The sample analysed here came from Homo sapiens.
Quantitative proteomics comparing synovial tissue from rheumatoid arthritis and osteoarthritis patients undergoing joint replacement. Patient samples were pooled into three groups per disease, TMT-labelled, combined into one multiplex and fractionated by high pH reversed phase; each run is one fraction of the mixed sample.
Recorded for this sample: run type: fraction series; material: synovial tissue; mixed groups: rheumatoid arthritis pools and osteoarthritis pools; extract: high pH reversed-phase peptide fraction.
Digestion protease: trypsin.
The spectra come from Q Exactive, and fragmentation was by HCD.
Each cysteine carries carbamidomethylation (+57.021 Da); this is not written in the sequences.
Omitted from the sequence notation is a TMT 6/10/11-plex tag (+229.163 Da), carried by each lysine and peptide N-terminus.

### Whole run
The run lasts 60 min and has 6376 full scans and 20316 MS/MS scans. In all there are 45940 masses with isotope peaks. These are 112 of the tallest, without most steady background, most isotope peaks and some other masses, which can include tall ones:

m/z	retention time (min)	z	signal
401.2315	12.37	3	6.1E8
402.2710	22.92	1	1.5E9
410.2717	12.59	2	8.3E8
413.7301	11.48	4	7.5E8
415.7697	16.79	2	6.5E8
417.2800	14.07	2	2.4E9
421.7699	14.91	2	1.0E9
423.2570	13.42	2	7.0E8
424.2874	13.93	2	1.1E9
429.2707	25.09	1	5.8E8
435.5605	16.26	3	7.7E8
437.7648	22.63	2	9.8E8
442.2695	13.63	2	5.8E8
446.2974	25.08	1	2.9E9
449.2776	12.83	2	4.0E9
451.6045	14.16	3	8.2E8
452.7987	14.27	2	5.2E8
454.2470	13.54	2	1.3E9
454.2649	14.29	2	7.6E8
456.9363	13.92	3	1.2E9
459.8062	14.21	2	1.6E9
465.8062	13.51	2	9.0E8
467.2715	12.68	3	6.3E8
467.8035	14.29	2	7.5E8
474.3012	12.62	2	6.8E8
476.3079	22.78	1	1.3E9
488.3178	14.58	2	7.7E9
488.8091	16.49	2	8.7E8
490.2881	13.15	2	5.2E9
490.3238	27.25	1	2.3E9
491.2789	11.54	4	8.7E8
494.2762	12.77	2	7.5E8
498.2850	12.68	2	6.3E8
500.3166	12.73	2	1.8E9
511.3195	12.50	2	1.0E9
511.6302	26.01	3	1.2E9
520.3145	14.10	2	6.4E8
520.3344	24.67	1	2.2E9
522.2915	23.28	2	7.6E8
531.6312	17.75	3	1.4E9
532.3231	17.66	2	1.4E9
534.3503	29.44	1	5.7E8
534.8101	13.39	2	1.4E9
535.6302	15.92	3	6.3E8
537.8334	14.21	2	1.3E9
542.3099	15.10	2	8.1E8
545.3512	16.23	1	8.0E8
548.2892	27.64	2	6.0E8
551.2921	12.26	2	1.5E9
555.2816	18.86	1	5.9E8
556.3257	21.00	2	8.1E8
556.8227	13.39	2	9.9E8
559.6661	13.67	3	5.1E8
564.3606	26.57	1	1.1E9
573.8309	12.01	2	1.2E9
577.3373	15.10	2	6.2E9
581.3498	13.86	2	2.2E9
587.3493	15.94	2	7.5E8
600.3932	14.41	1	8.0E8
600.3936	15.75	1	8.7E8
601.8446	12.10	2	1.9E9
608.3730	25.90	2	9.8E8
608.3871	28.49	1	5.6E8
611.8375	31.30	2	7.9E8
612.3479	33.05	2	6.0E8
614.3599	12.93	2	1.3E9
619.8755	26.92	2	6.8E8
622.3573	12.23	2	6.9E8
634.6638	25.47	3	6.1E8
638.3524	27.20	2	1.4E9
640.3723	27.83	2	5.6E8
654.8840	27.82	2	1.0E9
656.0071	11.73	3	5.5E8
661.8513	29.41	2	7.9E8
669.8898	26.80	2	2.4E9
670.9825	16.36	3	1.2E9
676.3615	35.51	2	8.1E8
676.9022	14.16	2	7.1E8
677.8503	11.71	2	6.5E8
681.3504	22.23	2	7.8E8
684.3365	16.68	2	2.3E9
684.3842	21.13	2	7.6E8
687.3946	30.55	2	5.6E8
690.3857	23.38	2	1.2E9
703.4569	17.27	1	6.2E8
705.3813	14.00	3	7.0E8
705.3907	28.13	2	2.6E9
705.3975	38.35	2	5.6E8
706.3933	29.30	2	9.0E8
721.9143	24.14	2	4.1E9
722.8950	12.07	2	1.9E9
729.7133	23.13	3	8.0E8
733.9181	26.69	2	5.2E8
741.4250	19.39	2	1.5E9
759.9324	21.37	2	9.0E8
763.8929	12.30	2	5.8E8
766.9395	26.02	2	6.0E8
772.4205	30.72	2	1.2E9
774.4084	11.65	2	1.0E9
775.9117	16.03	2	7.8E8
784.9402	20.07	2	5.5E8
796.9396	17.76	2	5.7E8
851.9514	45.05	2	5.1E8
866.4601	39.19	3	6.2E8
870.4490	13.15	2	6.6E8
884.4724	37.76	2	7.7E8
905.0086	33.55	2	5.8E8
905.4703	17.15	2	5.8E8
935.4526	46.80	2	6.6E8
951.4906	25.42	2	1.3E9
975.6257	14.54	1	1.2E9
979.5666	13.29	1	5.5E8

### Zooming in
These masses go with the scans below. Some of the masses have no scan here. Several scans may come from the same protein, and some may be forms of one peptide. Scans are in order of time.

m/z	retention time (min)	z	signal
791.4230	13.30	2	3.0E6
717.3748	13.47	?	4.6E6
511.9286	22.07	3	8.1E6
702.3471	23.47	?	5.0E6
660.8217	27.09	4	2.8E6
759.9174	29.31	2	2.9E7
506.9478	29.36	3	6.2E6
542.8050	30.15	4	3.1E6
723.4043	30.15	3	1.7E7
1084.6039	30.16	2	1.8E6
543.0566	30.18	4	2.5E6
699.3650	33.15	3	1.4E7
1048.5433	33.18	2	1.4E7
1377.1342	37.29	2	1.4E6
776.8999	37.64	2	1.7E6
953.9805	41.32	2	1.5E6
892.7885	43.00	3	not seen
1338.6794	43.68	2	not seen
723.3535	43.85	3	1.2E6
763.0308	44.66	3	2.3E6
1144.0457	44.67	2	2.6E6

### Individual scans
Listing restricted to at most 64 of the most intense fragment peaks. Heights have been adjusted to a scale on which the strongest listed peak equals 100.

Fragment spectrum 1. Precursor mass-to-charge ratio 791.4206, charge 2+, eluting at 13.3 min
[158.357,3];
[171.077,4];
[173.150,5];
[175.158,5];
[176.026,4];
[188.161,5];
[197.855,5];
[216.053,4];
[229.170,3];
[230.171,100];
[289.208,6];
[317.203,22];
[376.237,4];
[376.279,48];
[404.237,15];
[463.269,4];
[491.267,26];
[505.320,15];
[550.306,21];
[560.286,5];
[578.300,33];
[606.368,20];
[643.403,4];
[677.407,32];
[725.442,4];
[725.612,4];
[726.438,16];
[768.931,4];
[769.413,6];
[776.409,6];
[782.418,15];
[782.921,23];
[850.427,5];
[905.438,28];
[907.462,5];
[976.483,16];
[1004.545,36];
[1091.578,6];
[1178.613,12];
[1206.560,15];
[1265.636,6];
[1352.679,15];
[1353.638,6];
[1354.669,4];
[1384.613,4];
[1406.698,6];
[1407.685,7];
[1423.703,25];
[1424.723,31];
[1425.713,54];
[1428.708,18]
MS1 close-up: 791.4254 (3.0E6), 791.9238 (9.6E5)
Assignments: tag ion (230.171), a(1) (289.208), b(1) (317.203), a(2) (376.237), y(1) (376.279), b(2) (404.237), a(3) (463.269), b(3) (491.267), y(2) (505.320), a(4) (550.306), b(4)-H2O (560.286), b(4) (578.300), y(3) (606.368), y(4) (677.407), b(6) (776.409), precursor-H2O 2+ (782.418), precursor-NH3 2+ (782.921), b(7) (905.438), b(8) (976.483), y(7) (1004.545), y(8) (1091.578), y(9) (1178.613), b(10) (1206.560), y(10) (1265.636)
Candidate sequences: {"SSSSPTEATEK": "99%"}
Source protein: C-type mannose receptor 2 (MRC2, Q9UBG0)

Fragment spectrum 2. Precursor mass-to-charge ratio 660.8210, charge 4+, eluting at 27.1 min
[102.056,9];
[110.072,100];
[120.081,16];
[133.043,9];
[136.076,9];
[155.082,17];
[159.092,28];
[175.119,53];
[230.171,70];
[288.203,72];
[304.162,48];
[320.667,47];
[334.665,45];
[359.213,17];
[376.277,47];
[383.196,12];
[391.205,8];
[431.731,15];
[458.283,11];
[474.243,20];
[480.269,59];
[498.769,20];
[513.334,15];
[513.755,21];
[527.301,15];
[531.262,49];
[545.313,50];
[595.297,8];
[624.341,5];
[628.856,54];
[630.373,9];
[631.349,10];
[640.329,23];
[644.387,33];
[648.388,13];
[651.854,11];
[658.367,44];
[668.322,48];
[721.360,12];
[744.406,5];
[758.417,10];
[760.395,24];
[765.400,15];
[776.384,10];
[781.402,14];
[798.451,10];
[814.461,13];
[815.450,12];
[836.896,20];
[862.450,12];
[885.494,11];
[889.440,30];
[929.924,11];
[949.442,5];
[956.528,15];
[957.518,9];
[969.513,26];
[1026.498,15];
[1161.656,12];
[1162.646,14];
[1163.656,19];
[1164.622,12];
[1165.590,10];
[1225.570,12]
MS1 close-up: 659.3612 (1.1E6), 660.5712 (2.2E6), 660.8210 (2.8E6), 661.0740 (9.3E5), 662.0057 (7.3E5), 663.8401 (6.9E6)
Assignments: immonium E (102.056), immonium H (110.072), immonium C(cam) (133.043), immonium Y (136.076), immonium W (159.092), y(1) (175.119), tag ion (230.171), y(2) (304.162), b(4) 2+ (334.665), b(1) (359.213), b(5) 2+ (391.205), b(2) (474.243), y(6) 2+ (498.769), b(3) (531.262), a(4) (640.329), b(4) (668.322), y(10) 2+ (721.360), b(5) (781.402), y(5)-H2O (815.450), y(12) 2+ (836.896), y(13) 2+ (929.924)
Candidate sequences: {"EDGHLWCATTQDYGKDER selected as M+1": "99%"}
Source protein: C-type mannose receptor 2 (MRC2, Q9UBG0)

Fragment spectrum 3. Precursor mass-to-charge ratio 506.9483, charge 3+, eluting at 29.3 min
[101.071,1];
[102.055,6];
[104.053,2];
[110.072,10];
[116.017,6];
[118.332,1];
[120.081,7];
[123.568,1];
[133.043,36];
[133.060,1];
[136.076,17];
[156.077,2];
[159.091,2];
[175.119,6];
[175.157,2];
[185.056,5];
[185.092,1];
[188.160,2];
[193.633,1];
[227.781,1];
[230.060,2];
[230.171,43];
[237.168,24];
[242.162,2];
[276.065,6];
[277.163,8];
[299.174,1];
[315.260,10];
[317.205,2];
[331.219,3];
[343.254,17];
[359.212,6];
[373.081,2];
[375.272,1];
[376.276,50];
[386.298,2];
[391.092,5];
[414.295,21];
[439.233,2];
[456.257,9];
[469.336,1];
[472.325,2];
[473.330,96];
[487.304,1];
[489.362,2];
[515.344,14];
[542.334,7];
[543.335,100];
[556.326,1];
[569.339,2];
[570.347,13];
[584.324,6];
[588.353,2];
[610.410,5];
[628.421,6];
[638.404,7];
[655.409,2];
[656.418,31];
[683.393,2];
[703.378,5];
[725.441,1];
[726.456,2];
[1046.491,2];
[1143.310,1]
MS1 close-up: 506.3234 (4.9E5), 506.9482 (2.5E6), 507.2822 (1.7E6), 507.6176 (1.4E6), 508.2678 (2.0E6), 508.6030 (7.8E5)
Assignments: immonium E (102.055), immonium C(cam) (133.043), tag ion (230.171), y(2) 2+ (237.168), internal CD (276.065), a(1) (315.260), b(1) (343.254), y(1) (376.276), a(2) (386.298), internal CDD (391.092), b(2) (414.295), y(2) (473.330), a(3) (515.344), b(3) (543.335), y(3)-H2O (570.347), y(3) (588.353), a(4) (628.421), b(4)-H2O (638.404), b(4) (656.418), y(4) (703.378), b(7) (1046.491)
Candidate sequences: {"IAELCDDPK": "99%"}
Source protein: Vinculin (VCL, P18206)

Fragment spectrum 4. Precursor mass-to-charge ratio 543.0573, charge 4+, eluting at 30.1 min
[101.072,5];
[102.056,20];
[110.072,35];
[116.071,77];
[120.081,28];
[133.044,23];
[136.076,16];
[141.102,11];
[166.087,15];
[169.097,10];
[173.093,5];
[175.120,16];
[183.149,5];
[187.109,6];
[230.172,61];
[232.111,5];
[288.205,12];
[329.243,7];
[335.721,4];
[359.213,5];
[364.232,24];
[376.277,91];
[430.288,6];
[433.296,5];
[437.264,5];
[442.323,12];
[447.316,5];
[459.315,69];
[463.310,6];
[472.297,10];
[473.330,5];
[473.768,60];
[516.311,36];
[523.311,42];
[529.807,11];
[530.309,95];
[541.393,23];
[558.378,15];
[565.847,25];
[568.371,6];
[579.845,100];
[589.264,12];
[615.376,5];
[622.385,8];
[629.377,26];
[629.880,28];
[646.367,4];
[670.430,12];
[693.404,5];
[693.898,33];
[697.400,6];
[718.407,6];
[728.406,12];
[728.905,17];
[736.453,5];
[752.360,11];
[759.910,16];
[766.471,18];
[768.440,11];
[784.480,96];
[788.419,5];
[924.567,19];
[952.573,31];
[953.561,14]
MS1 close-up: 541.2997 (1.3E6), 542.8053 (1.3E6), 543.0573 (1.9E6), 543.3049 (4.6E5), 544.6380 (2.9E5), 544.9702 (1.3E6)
Assignments: immonium E (102.056), immonium C(cam) (133.044), tag ion (230.172), b(1) (359.213), y(1) (376.277), y(2)-CH4SO (459.315), b(4) 2+ (473.768), y(2) (523.311), b(5) 2+ (530.309), b(6) 2+ (579.845), b(3) (589.264), y(3) (622.385), b(7) 2+ (629.377), b(7) 2+ iso1 (629.880), b(8) 2+ (693.898)
Candidate sequences: {"EDDKLVVECVM(+15.99)K selected as M+1": "99%"}
Source protein: Fatty acid-binding protein, adipocyte (FABP4, P15090)

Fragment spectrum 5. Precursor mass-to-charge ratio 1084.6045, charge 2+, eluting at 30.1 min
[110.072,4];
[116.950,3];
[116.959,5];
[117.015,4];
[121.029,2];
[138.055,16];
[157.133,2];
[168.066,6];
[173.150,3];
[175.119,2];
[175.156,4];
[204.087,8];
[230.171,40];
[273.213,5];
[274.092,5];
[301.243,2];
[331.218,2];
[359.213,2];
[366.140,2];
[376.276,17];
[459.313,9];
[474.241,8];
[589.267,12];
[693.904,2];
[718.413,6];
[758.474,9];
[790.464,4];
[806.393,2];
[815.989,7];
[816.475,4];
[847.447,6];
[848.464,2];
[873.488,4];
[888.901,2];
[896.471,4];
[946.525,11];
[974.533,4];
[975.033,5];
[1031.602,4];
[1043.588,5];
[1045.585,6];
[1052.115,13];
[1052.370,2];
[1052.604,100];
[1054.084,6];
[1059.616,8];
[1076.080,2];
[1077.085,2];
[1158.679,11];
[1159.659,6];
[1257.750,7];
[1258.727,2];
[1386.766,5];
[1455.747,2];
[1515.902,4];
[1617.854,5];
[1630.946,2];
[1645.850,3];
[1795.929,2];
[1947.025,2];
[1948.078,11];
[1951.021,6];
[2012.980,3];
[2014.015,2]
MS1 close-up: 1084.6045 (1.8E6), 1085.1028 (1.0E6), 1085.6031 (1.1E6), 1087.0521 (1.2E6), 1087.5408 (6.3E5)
Assignments: tag ion (230.171), a(1) (331.218), b(1) (359.213), y(1) (376.276), y(2)-CH4SO (459.313), b(2) (474.241), b(3) (589.267), b(8) 2+ (693.904), y(4)-CH4SO (718.413), y(9)-CH4SO 2+ (758.474), y(9) 2+ (790.464), b(4) (946.525), precursor-CH4SO 2+ (1052.604), b(5) (1059.616), precursor-NH3 2+ (1076.080), b(6) (1158.679), b(7) (1257.750)
Candidate sequences: {"EDDKLVVECVM(+15.99)K": "99%"}
Source protein: Fatty acid-binding protein, adipocyte (FABP4, P15090)

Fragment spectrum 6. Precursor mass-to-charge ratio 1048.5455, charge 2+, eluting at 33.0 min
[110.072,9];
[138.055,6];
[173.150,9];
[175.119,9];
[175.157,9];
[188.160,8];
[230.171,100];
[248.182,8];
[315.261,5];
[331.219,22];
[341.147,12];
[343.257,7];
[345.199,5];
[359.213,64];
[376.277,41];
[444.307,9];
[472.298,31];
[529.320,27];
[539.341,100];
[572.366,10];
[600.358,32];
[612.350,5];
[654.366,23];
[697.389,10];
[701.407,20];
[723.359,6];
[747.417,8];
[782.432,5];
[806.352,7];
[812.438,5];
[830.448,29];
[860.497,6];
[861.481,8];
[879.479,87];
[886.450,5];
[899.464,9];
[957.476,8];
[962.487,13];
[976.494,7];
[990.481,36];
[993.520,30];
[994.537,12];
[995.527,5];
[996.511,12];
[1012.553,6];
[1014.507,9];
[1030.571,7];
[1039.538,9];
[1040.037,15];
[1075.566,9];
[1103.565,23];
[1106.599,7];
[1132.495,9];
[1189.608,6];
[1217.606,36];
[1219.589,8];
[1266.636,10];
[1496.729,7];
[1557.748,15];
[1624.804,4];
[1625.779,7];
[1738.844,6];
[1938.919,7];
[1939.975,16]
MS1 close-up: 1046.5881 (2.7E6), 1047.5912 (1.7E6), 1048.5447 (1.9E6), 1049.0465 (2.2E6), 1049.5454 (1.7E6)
Assignments: tag ion (230.171), a(1) (331.219), internal PQD (341.147), b(1) (359.213), y(1) (376.277), a(2) (444.307), b(2) (472.298), b(3) (529.320), y(2) (539.341), a(4) (572.366), b(4) (600.358), y(3) (654.366), b(5) (701.407), y(4) (782.432), b(6)-H2O (812.438), b(6) (830.448), y(5) (879.479), a(7) (962.487), y(6)-NH3 (976.494), b(7) (990.481), y(6) (993.520), precursor-H2O 2+ (1039.538), precursor-NH3 2+ (1040.037), a(8) (1075.566), b(8) (1103.565), y(7) (1106.599), a(9) (1189.608), b(9) (1217.606), y(8) (1266.636), y(10) (1496.729), b(12) (1557.748)
Candidate sequences: {"ELGATECINPQDYK": "99%"}
Source protein: All-trans-retinol dehydrogenase [NAD(+)] ADH1B (ADH1B, P00325) (or a close relative)

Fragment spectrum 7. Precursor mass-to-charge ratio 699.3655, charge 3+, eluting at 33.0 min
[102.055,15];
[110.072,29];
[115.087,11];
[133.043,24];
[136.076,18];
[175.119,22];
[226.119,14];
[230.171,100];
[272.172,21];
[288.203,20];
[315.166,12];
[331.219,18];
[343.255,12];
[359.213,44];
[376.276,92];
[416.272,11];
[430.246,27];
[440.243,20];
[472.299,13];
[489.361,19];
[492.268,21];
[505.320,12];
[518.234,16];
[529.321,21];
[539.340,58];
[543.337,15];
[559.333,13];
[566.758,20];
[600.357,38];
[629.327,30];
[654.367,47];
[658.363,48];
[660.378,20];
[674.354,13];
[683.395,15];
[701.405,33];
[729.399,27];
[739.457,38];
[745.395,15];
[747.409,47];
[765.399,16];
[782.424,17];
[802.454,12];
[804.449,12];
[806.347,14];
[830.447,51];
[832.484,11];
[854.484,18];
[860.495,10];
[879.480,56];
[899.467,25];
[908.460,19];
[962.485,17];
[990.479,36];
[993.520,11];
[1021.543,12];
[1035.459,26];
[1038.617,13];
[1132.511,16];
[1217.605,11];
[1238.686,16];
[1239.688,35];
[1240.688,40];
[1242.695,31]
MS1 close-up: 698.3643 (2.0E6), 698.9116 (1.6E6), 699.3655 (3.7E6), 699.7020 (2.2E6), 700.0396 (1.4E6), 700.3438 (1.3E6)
The same neutral mass as scan 6, in a different charge state and at about the same time. Shared peaks include scan 6's b(7), b(9), y(1), y(2), y(3), y(4), y(5) and y(6).
Assignments: immonium E (102.055), immonium C(cam) (133.043), immonium Y (136.076), tag ion (230.171), a(1) (331.219), b(1) (359.213), y(1) (376.276), y(5) 2+ (440.243), b(2) (472.299), b(3) (529.321), y(2) (539.340), b(4) (600.357), y(3) (654.367), b(5)-H2O (683.395), b(5) (701.405), y(4)-NH3 (765.399), y(4) (782.424), a(6) (802.454), b(6) (830.447), y(5) (879.480), a(7) (962.485), b(7) (990.479), y(6) (993.520), b(9) (1217.605)
Candidate sequences: {"ELGATECINPQDYK": "99%"}
Source protein: All-trans-retinol dehydrogenase [NAD(+)] ADH1B (ADH1B, P00325) (or a close relative)

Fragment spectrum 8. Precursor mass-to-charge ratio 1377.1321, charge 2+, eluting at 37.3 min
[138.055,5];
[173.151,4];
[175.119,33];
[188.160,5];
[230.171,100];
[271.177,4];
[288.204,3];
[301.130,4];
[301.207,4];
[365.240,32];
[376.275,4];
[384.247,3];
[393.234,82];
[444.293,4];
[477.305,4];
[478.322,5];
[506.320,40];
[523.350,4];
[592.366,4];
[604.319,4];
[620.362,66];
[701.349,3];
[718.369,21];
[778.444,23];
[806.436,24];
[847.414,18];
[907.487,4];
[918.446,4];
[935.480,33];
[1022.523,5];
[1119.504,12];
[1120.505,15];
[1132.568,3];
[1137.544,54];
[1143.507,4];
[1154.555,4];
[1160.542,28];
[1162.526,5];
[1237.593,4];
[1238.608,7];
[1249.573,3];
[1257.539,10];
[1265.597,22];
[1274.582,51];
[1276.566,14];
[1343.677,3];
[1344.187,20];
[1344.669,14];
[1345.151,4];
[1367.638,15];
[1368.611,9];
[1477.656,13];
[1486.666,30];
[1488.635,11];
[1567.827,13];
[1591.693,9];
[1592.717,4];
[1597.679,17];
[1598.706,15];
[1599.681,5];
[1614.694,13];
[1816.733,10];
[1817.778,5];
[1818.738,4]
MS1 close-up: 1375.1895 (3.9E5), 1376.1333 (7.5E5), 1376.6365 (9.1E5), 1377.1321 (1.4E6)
Assignments: y(1) (175.119), tag ion (230.171), y(2)-NH3 (271.177), y(2) (288.204), internal NW (301.130), a(1) (365.240), b(1) (393.234), y(4) (444.293), a(2) (478.322), b(2) (506.320), a(3) (592.366), y(5) (604.319), b(3) (620.362), y(6)-NH3 (701.349), y(6) (718.369), a(4) (778.444), b(4) (806.436), y(7) (847.414), a(5) (907.487), b(5)-NH3 (918.446), b(5) (935.480), b(6) (1022.523), b(7)-NH3 (1120.505), b(7) (1137.544), y(10)-NH3 (1143.507), y(10) (1160.542), y(11)-NH3 (1257.539), b(8) (1265.597), y(11) (1274.582), precursor-NH3 2+ (1367.638), y(13) (1486.666), y(14)-NH3 (1597.679), y(14) (1614.694)
Candidate sequences: {"YLNWESDQPDNPSEENCGVIR selected as M+2": "95%"}
Source protein: C-type mannose receptor 2 (MRC2, Q9UBG0)

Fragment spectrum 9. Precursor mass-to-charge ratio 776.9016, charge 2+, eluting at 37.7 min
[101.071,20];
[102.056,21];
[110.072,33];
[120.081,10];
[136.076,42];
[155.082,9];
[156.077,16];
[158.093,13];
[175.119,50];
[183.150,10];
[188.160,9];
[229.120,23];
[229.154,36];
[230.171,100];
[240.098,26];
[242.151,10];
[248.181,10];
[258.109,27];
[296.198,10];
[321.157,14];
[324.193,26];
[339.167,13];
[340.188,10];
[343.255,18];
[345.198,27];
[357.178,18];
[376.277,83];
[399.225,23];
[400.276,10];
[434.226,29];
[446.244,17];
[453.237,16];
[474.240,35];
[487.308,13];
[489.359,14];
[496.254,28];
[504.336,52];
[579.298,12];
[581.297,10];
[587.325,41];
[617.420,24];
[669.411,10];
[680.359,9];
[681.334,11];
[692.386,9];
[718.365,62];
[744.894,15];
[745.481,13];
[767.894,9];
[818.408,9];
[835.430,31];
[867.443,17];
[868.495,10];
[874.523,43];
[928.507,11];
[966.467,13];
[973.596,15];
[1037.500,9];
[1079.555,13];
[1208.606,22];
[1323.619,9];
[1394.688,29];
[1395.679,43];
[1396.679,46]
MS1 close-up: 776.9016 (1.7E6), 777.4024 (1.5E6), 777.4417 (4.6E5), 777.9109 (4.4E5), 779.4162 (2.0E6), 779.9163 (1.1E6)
Assignments: immonium E (102.056), immonium Y (136.076), y(1)-NH3 (158.093), y(1) (175.119), tag ion (230.171), y(2)-NH3 (321.157), internal PLE (340.188), b(1) (345.198), a(2) (446.244), b(2) (474.240), y(4) (496.254), b(3) (587.325), b(4) (718.365), precursor-H2O 2+ (767.894), y(7)-NH3 (818.408), y(7) (835.430), b(6) (928.507), y(8) (966.467), y(9) (1079.555), y(10) (1208.606)
Candidate sequences: {"DELMPLESAYR": "99%"}
Source protein: Cartilage-associated protein (CRTAP, O75718)

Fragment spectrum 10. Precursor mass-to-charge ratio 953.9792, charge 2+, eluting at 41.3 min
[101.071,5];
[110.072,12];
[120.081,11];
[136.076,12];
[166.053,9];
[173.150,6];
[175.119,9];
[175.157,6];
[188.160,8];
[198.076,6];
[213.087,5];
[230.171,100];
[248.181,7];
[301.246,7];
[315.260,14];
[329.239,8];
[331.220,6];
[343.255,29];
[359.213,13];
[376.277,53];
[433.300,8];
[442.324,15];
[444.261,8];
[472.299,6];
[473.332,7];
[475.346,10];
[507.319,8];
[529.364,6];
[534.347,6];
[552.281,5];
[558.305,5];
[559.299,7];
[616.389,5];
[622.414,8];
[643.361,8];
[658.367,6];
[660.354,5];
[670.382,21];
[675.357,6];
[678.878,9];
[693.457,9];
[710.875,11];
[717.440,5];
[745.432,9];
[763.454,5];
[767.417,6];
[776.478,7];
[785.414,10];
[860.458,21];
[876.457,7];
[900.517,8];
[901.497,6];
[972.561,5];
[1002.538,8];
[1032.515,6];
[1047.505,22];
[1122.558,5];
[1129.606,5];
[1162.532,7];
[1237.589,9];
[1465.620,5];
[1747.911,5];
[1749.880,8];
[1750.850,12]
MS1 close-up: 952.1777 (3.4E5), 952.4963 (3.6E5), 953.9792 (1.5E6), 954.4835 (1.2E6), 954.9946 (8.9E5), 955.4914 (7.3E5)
Assignments: immonium F (120.081), immonium Y (136.076), tag ion (230.171), a(1) (315.260), b(1) (343.255), y(1) (376.277), b(2) (442.324), y(2) (507.319), b(4) (616.389), y(3) (670.382), a(5) (717.440), b(5) (745.432), y(4) (785.414), b(6) (860.458), y(6) (1047.505), b(8) (1122.558), y(7) (1162.532), b(9) (1237.589)
Candidate sequences: {"LVSSEN(+0.98)FDDYMK": "99%"}
Source protein: Fatty acid-binding protein, adipocyte (FABP4, P15090) (or a close relative)

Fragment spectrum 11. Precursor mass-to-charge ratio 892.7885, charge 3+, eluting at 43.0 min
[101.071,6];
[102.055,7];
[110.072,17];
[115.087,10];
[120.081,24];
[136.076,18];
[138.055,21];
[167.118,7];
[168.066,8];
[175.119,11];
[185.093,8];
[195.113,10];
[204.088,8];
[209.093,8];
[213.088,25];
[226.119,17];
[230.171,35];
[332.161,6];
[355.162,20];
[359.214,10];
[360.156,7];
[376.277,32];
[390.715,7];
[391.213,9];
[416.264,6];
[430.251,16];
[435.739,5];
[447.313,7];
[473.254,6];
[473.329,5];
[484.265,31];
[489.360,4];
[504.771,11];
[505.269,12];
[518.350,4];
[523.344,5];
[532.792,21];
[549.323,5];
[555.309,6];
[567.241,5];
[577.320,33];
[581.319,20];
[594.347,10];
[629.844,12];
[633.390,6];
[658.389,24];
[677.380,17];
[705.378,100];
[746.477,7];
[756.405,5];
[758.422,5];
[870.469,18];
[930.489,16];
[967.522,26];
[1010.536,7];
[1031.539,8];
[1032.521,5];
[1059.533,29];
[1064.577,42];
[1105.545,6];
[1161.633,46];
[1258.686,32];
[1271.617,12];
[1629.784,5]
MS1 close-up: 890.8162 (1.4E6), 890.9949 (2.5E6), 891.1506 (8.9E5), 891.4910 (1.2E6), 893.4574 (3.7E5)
Assignments: immonium Q (101.071), immonium E (102.055), immonium F (120.081), internal PP-CO (167.118), y(1) (175.119), internal PD-CO (185.093), internal PP (195.113), internal PD (213.088), internal QP (226.119), tag ion (230.171), internal PQE (355.162), b(1) (359.214), internal PDF (360.156), y(3) (416.264), b(2) (430.251), y(7) 2+ (435.739), y(8) 2+ (484.265), y(9) 2+ (532.792), a(3) (549.323), internal PQEPD (567.241), b(3) (577.320), y(10) 2+ (581.319), y(11) 2+ (629.844), y(5) (658.389), a(4) (677.380), b(4) (705.378), y(7) (870.469), b(6) (930.489), y(8) (967.522), a(7) (1031.539), b(7) (1059.533), y(9) (1064.577), y(10) (1161.633), y(11) (1258.686), b(9) (1271.617)
Candidate sequences: {"EAFQPQEPDFPPPPPDLEQLR": "99%"}
Source protein: Vinculin (VCL, P18206)

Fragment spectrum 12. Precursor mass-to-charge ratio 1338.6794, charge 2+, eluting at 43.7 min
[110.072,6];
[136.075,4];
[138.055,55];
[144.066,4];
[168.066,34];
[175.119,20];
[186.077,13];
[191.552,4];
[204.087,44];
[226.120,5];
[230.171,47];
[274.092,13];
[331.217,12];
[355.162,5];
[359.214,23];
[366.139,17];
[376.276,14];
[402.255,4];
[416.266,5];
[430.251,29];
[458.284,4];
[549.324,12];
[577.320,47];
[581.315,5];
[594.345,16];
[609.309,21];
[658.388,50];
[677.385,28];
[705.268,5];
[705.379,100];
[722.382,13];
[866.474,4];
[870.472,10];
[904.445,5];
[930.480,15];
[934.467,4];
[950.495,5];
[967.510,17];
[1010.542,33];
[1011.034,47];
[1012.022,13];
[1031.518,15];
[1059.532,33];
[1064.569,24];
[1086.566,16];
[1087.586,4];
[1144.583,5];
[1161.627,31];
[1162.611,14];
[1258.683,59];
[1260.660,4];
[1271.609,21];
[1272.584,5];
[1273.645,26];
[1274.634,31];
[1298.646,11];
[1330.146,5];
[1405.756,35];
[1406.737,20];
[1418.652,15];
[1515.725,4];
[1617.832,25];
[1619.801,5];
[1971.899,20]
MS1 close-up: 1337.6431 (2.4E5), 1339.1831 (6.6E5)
The same neutral mass as scan 11, at another charge. The peaks in common include that scan's y(3), y(5), y(7), y(8), y(9), y(10), y(10) 2+ and y(11).
Assignments: y(1) (175.119), internal QP (226.120), tag ion (230.171), a(1) (331.217), internal PQE (355.162), b(1) (359.214), a(2) (402.255), y(3) (416.266), b(2) (430.251), a(3) (549.324), b(3) (577.320), y(10) 2+ (581.315), y(5) (658.388), a(4) (677.385), b(4) (705.379), y(7) (870.472), b(6) (930.480), y(8)-NH3 (950.495), y(8) (967.510), b(7) (1059.532), y(9) (1064.569), y(10)-NH3 (1144.583), y(10) (1161.627), y(11) (1258.683), b(9) (1271.609), precursor-NH3 2+ (1330.146), y(12) (1405.756), b(11) (1515.725), y(14) (1617.832)
Candidate sequences: {"EAFQPQEPDFPPPPPDLEQLR": "99%"}
Source protein: Vinculin (VCL, P18206)

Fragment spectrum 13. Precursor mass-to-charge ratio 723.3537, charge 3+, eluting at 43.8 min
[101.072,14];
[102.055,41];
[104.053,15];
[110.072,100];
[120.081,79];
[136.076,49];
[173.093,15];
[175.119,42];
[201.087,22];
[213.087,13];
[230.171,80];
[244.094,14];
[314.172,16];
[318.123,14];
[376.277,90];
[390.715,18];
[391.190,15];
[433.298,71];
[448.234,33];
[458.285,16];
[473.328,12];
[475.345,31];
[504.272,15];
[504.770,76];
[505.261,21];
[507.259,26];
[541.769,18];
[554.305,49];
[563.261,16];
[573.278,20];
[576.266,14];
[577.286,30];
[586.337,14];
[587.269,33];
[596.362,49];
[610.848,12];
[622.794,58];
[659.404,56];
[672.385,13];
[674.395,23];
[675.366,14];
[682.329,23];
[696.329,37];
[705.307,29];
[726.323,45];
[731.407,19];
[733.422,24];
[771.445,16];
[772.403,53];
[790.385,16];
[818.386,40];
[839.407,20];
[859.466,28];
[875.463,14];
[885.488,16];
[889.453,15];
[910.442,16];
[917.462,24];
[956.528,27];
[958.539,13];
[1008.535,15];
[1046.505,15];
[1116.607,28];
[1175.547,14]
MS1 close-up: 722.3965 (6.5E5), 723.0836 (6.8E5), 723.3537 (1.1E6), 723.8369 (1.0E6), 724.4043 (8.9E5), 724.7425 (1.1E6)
Assignments: immonium E (102.055), immonium M (104.053), immonium H (110.072), immonium Y (136.076), tag ion (230.171), y(1) (376.277), y(2) (433.298), b(3) (576.266), y(3) (596.362), b(4) (705.307), y(4) (733.422), b(5) (818.386), b(6) (917.462), b(7) (1046.505), b(8) (1175.547)
Candidate sequences: {"ACDELVEEMEHYGK": "99%"}
Source protein: Procollagen-lysine,2-oxoglutarate 5-dioxygenase 2 (PLOD2, O00469)

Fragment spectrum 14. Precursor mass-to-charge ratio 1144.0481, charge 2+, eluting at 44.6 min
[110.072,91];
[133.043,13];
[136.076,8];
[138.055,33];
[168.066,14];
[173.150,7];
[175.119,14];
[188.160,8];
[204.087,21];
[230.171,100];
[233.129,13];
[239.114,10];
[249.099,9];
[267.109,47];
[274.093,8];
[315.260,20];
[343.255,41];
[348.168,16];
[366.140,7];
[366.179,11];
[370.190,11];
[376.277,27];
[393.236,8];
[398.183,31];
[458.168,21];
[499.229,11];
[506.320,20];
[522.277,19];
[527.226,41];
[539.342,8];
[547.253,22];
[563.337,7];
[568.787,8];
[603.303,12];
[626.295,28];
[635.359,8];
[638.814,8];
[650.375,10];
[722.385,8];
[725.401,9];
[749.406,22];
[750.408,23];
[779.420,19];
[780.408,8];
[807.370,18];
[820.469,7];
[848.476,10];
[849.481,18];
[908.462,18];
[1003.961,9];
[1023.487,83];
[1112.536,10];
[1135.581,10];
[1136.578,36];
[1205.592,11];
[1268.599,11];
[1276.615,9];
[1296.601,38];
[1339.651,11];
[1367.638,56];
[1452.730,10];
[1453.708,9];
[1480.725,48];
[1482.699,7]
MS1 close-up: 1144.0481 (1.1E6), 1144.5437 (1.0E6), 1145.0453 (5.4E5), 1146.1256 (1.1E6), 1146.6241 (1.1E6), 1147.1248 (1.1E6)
Assignments: immonium H (110.072), immonium C(cam) (133.043), immonium Y (136.076), tag ion (230.171), internal HE-CO (239.114), internal HE-H2O (249.099), internal HE (267.109), a(1) (315.260), b(1) (343.255), internal HEV-H2O (348.168), internal HEV (366.179), internal PYH (398.183), b(2) (506.320), internal PYHE (527.226), y(4) (547.253), b(3) (563.337), internal PYHEV (626.295), b(4) (650.375), b(5) (779.420), y(6) (807.370), b(6) (908.462), b(7) (1023.487), b(8) (1136.578), a(9) (1268.599), b(9) (1296.601), a(10) (1339.651), b(10) (1367.638), a(11) (1452.730), b(11) (1480.725)
Candidate sequences: {"IYGSEEDLCALPYHEVY": "99%"}
Source protein: C-type mannose receptor 2 (MRC2, Q9UBG0)

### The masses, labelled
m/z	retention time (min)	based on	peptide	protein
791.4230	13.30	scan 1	SSSSPTEATEK	MRC2
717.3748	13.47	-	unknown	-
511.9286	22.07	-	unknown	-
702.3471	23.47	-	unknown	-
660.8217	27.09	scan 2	EDGHLWCATTQDYGKDER selected as M+1	MRC2
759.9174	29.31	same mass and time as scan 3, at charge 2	IAELCDDPK	VCL
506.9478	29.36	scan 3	IAELCDDPK	VCL
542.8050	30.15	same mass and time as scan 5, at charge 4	EDDKLVVECVM(+15.99)K	FABP4
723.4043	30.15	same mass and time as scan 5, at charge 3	EDDKLVVECVM(+15.99)K	FABP4
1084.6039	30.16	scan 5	EDDKLVVECVM(+15.99)K	FABP4
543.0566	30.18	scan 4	EDDKLVVECVM(+15.99)K selected as M+1	FABP4
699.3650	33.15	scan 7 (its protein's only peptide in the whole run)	ELGATECINPQDYK	ADH1B (or a close relative) (rests on one peptide)
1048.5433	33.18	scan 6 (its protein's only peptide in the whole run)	ELGATECINPQDYK	ADH1B (or a close relative) (rests on one peptide)
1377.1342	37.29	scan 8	YLNWESDQPDNPSEENCGVIR selected as M+2	MRC2
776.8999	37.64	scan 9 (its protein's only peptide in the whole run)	DELMPLESAYR	CRTAP (rests on one peptide)
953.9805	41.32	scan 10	LVSSEN(+0.98)FDDYMK	FABP4 (or a close relative)
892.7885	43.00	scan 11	EAFQPQEPDFPPPPPDLEQLR	VCL
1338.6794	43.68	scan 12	EAFQPQEPDFPPPPPDLEQLR	VCL
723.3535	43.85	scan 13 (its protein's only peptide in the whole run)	ACDELVEEMEHYGK	PLOD2 (rests on one peptide)
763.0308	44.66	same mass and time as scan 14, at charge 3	IYGSEEDLCALPYHEVY	MRC2
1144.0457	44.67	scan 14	IYGSEEDLCALPYHEVY	MRC2

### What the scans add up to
- Scans 1, 2, 8 and 14: 4 peptides of C-type mannose receptor 2 (MRC2, Q9UBG0). These scans cover residues 160-176, 207-224, 319-339 and 1455-1465 of its 1479 residues.
- Scans 3, 11 and 12: 2 peptides of Vinculin (VCL, P18206). These scans cover residues 418-426 and 833-853 of its 1134 residues.
- Scans 4, 5 and 10: 2 peptides of Fatty acid-binding protein, adipocyte (FABP4, P15090). These scans cover residues 11-22 and 110-121 of its 132 residues. 1 of the peptides could also come from a close relative.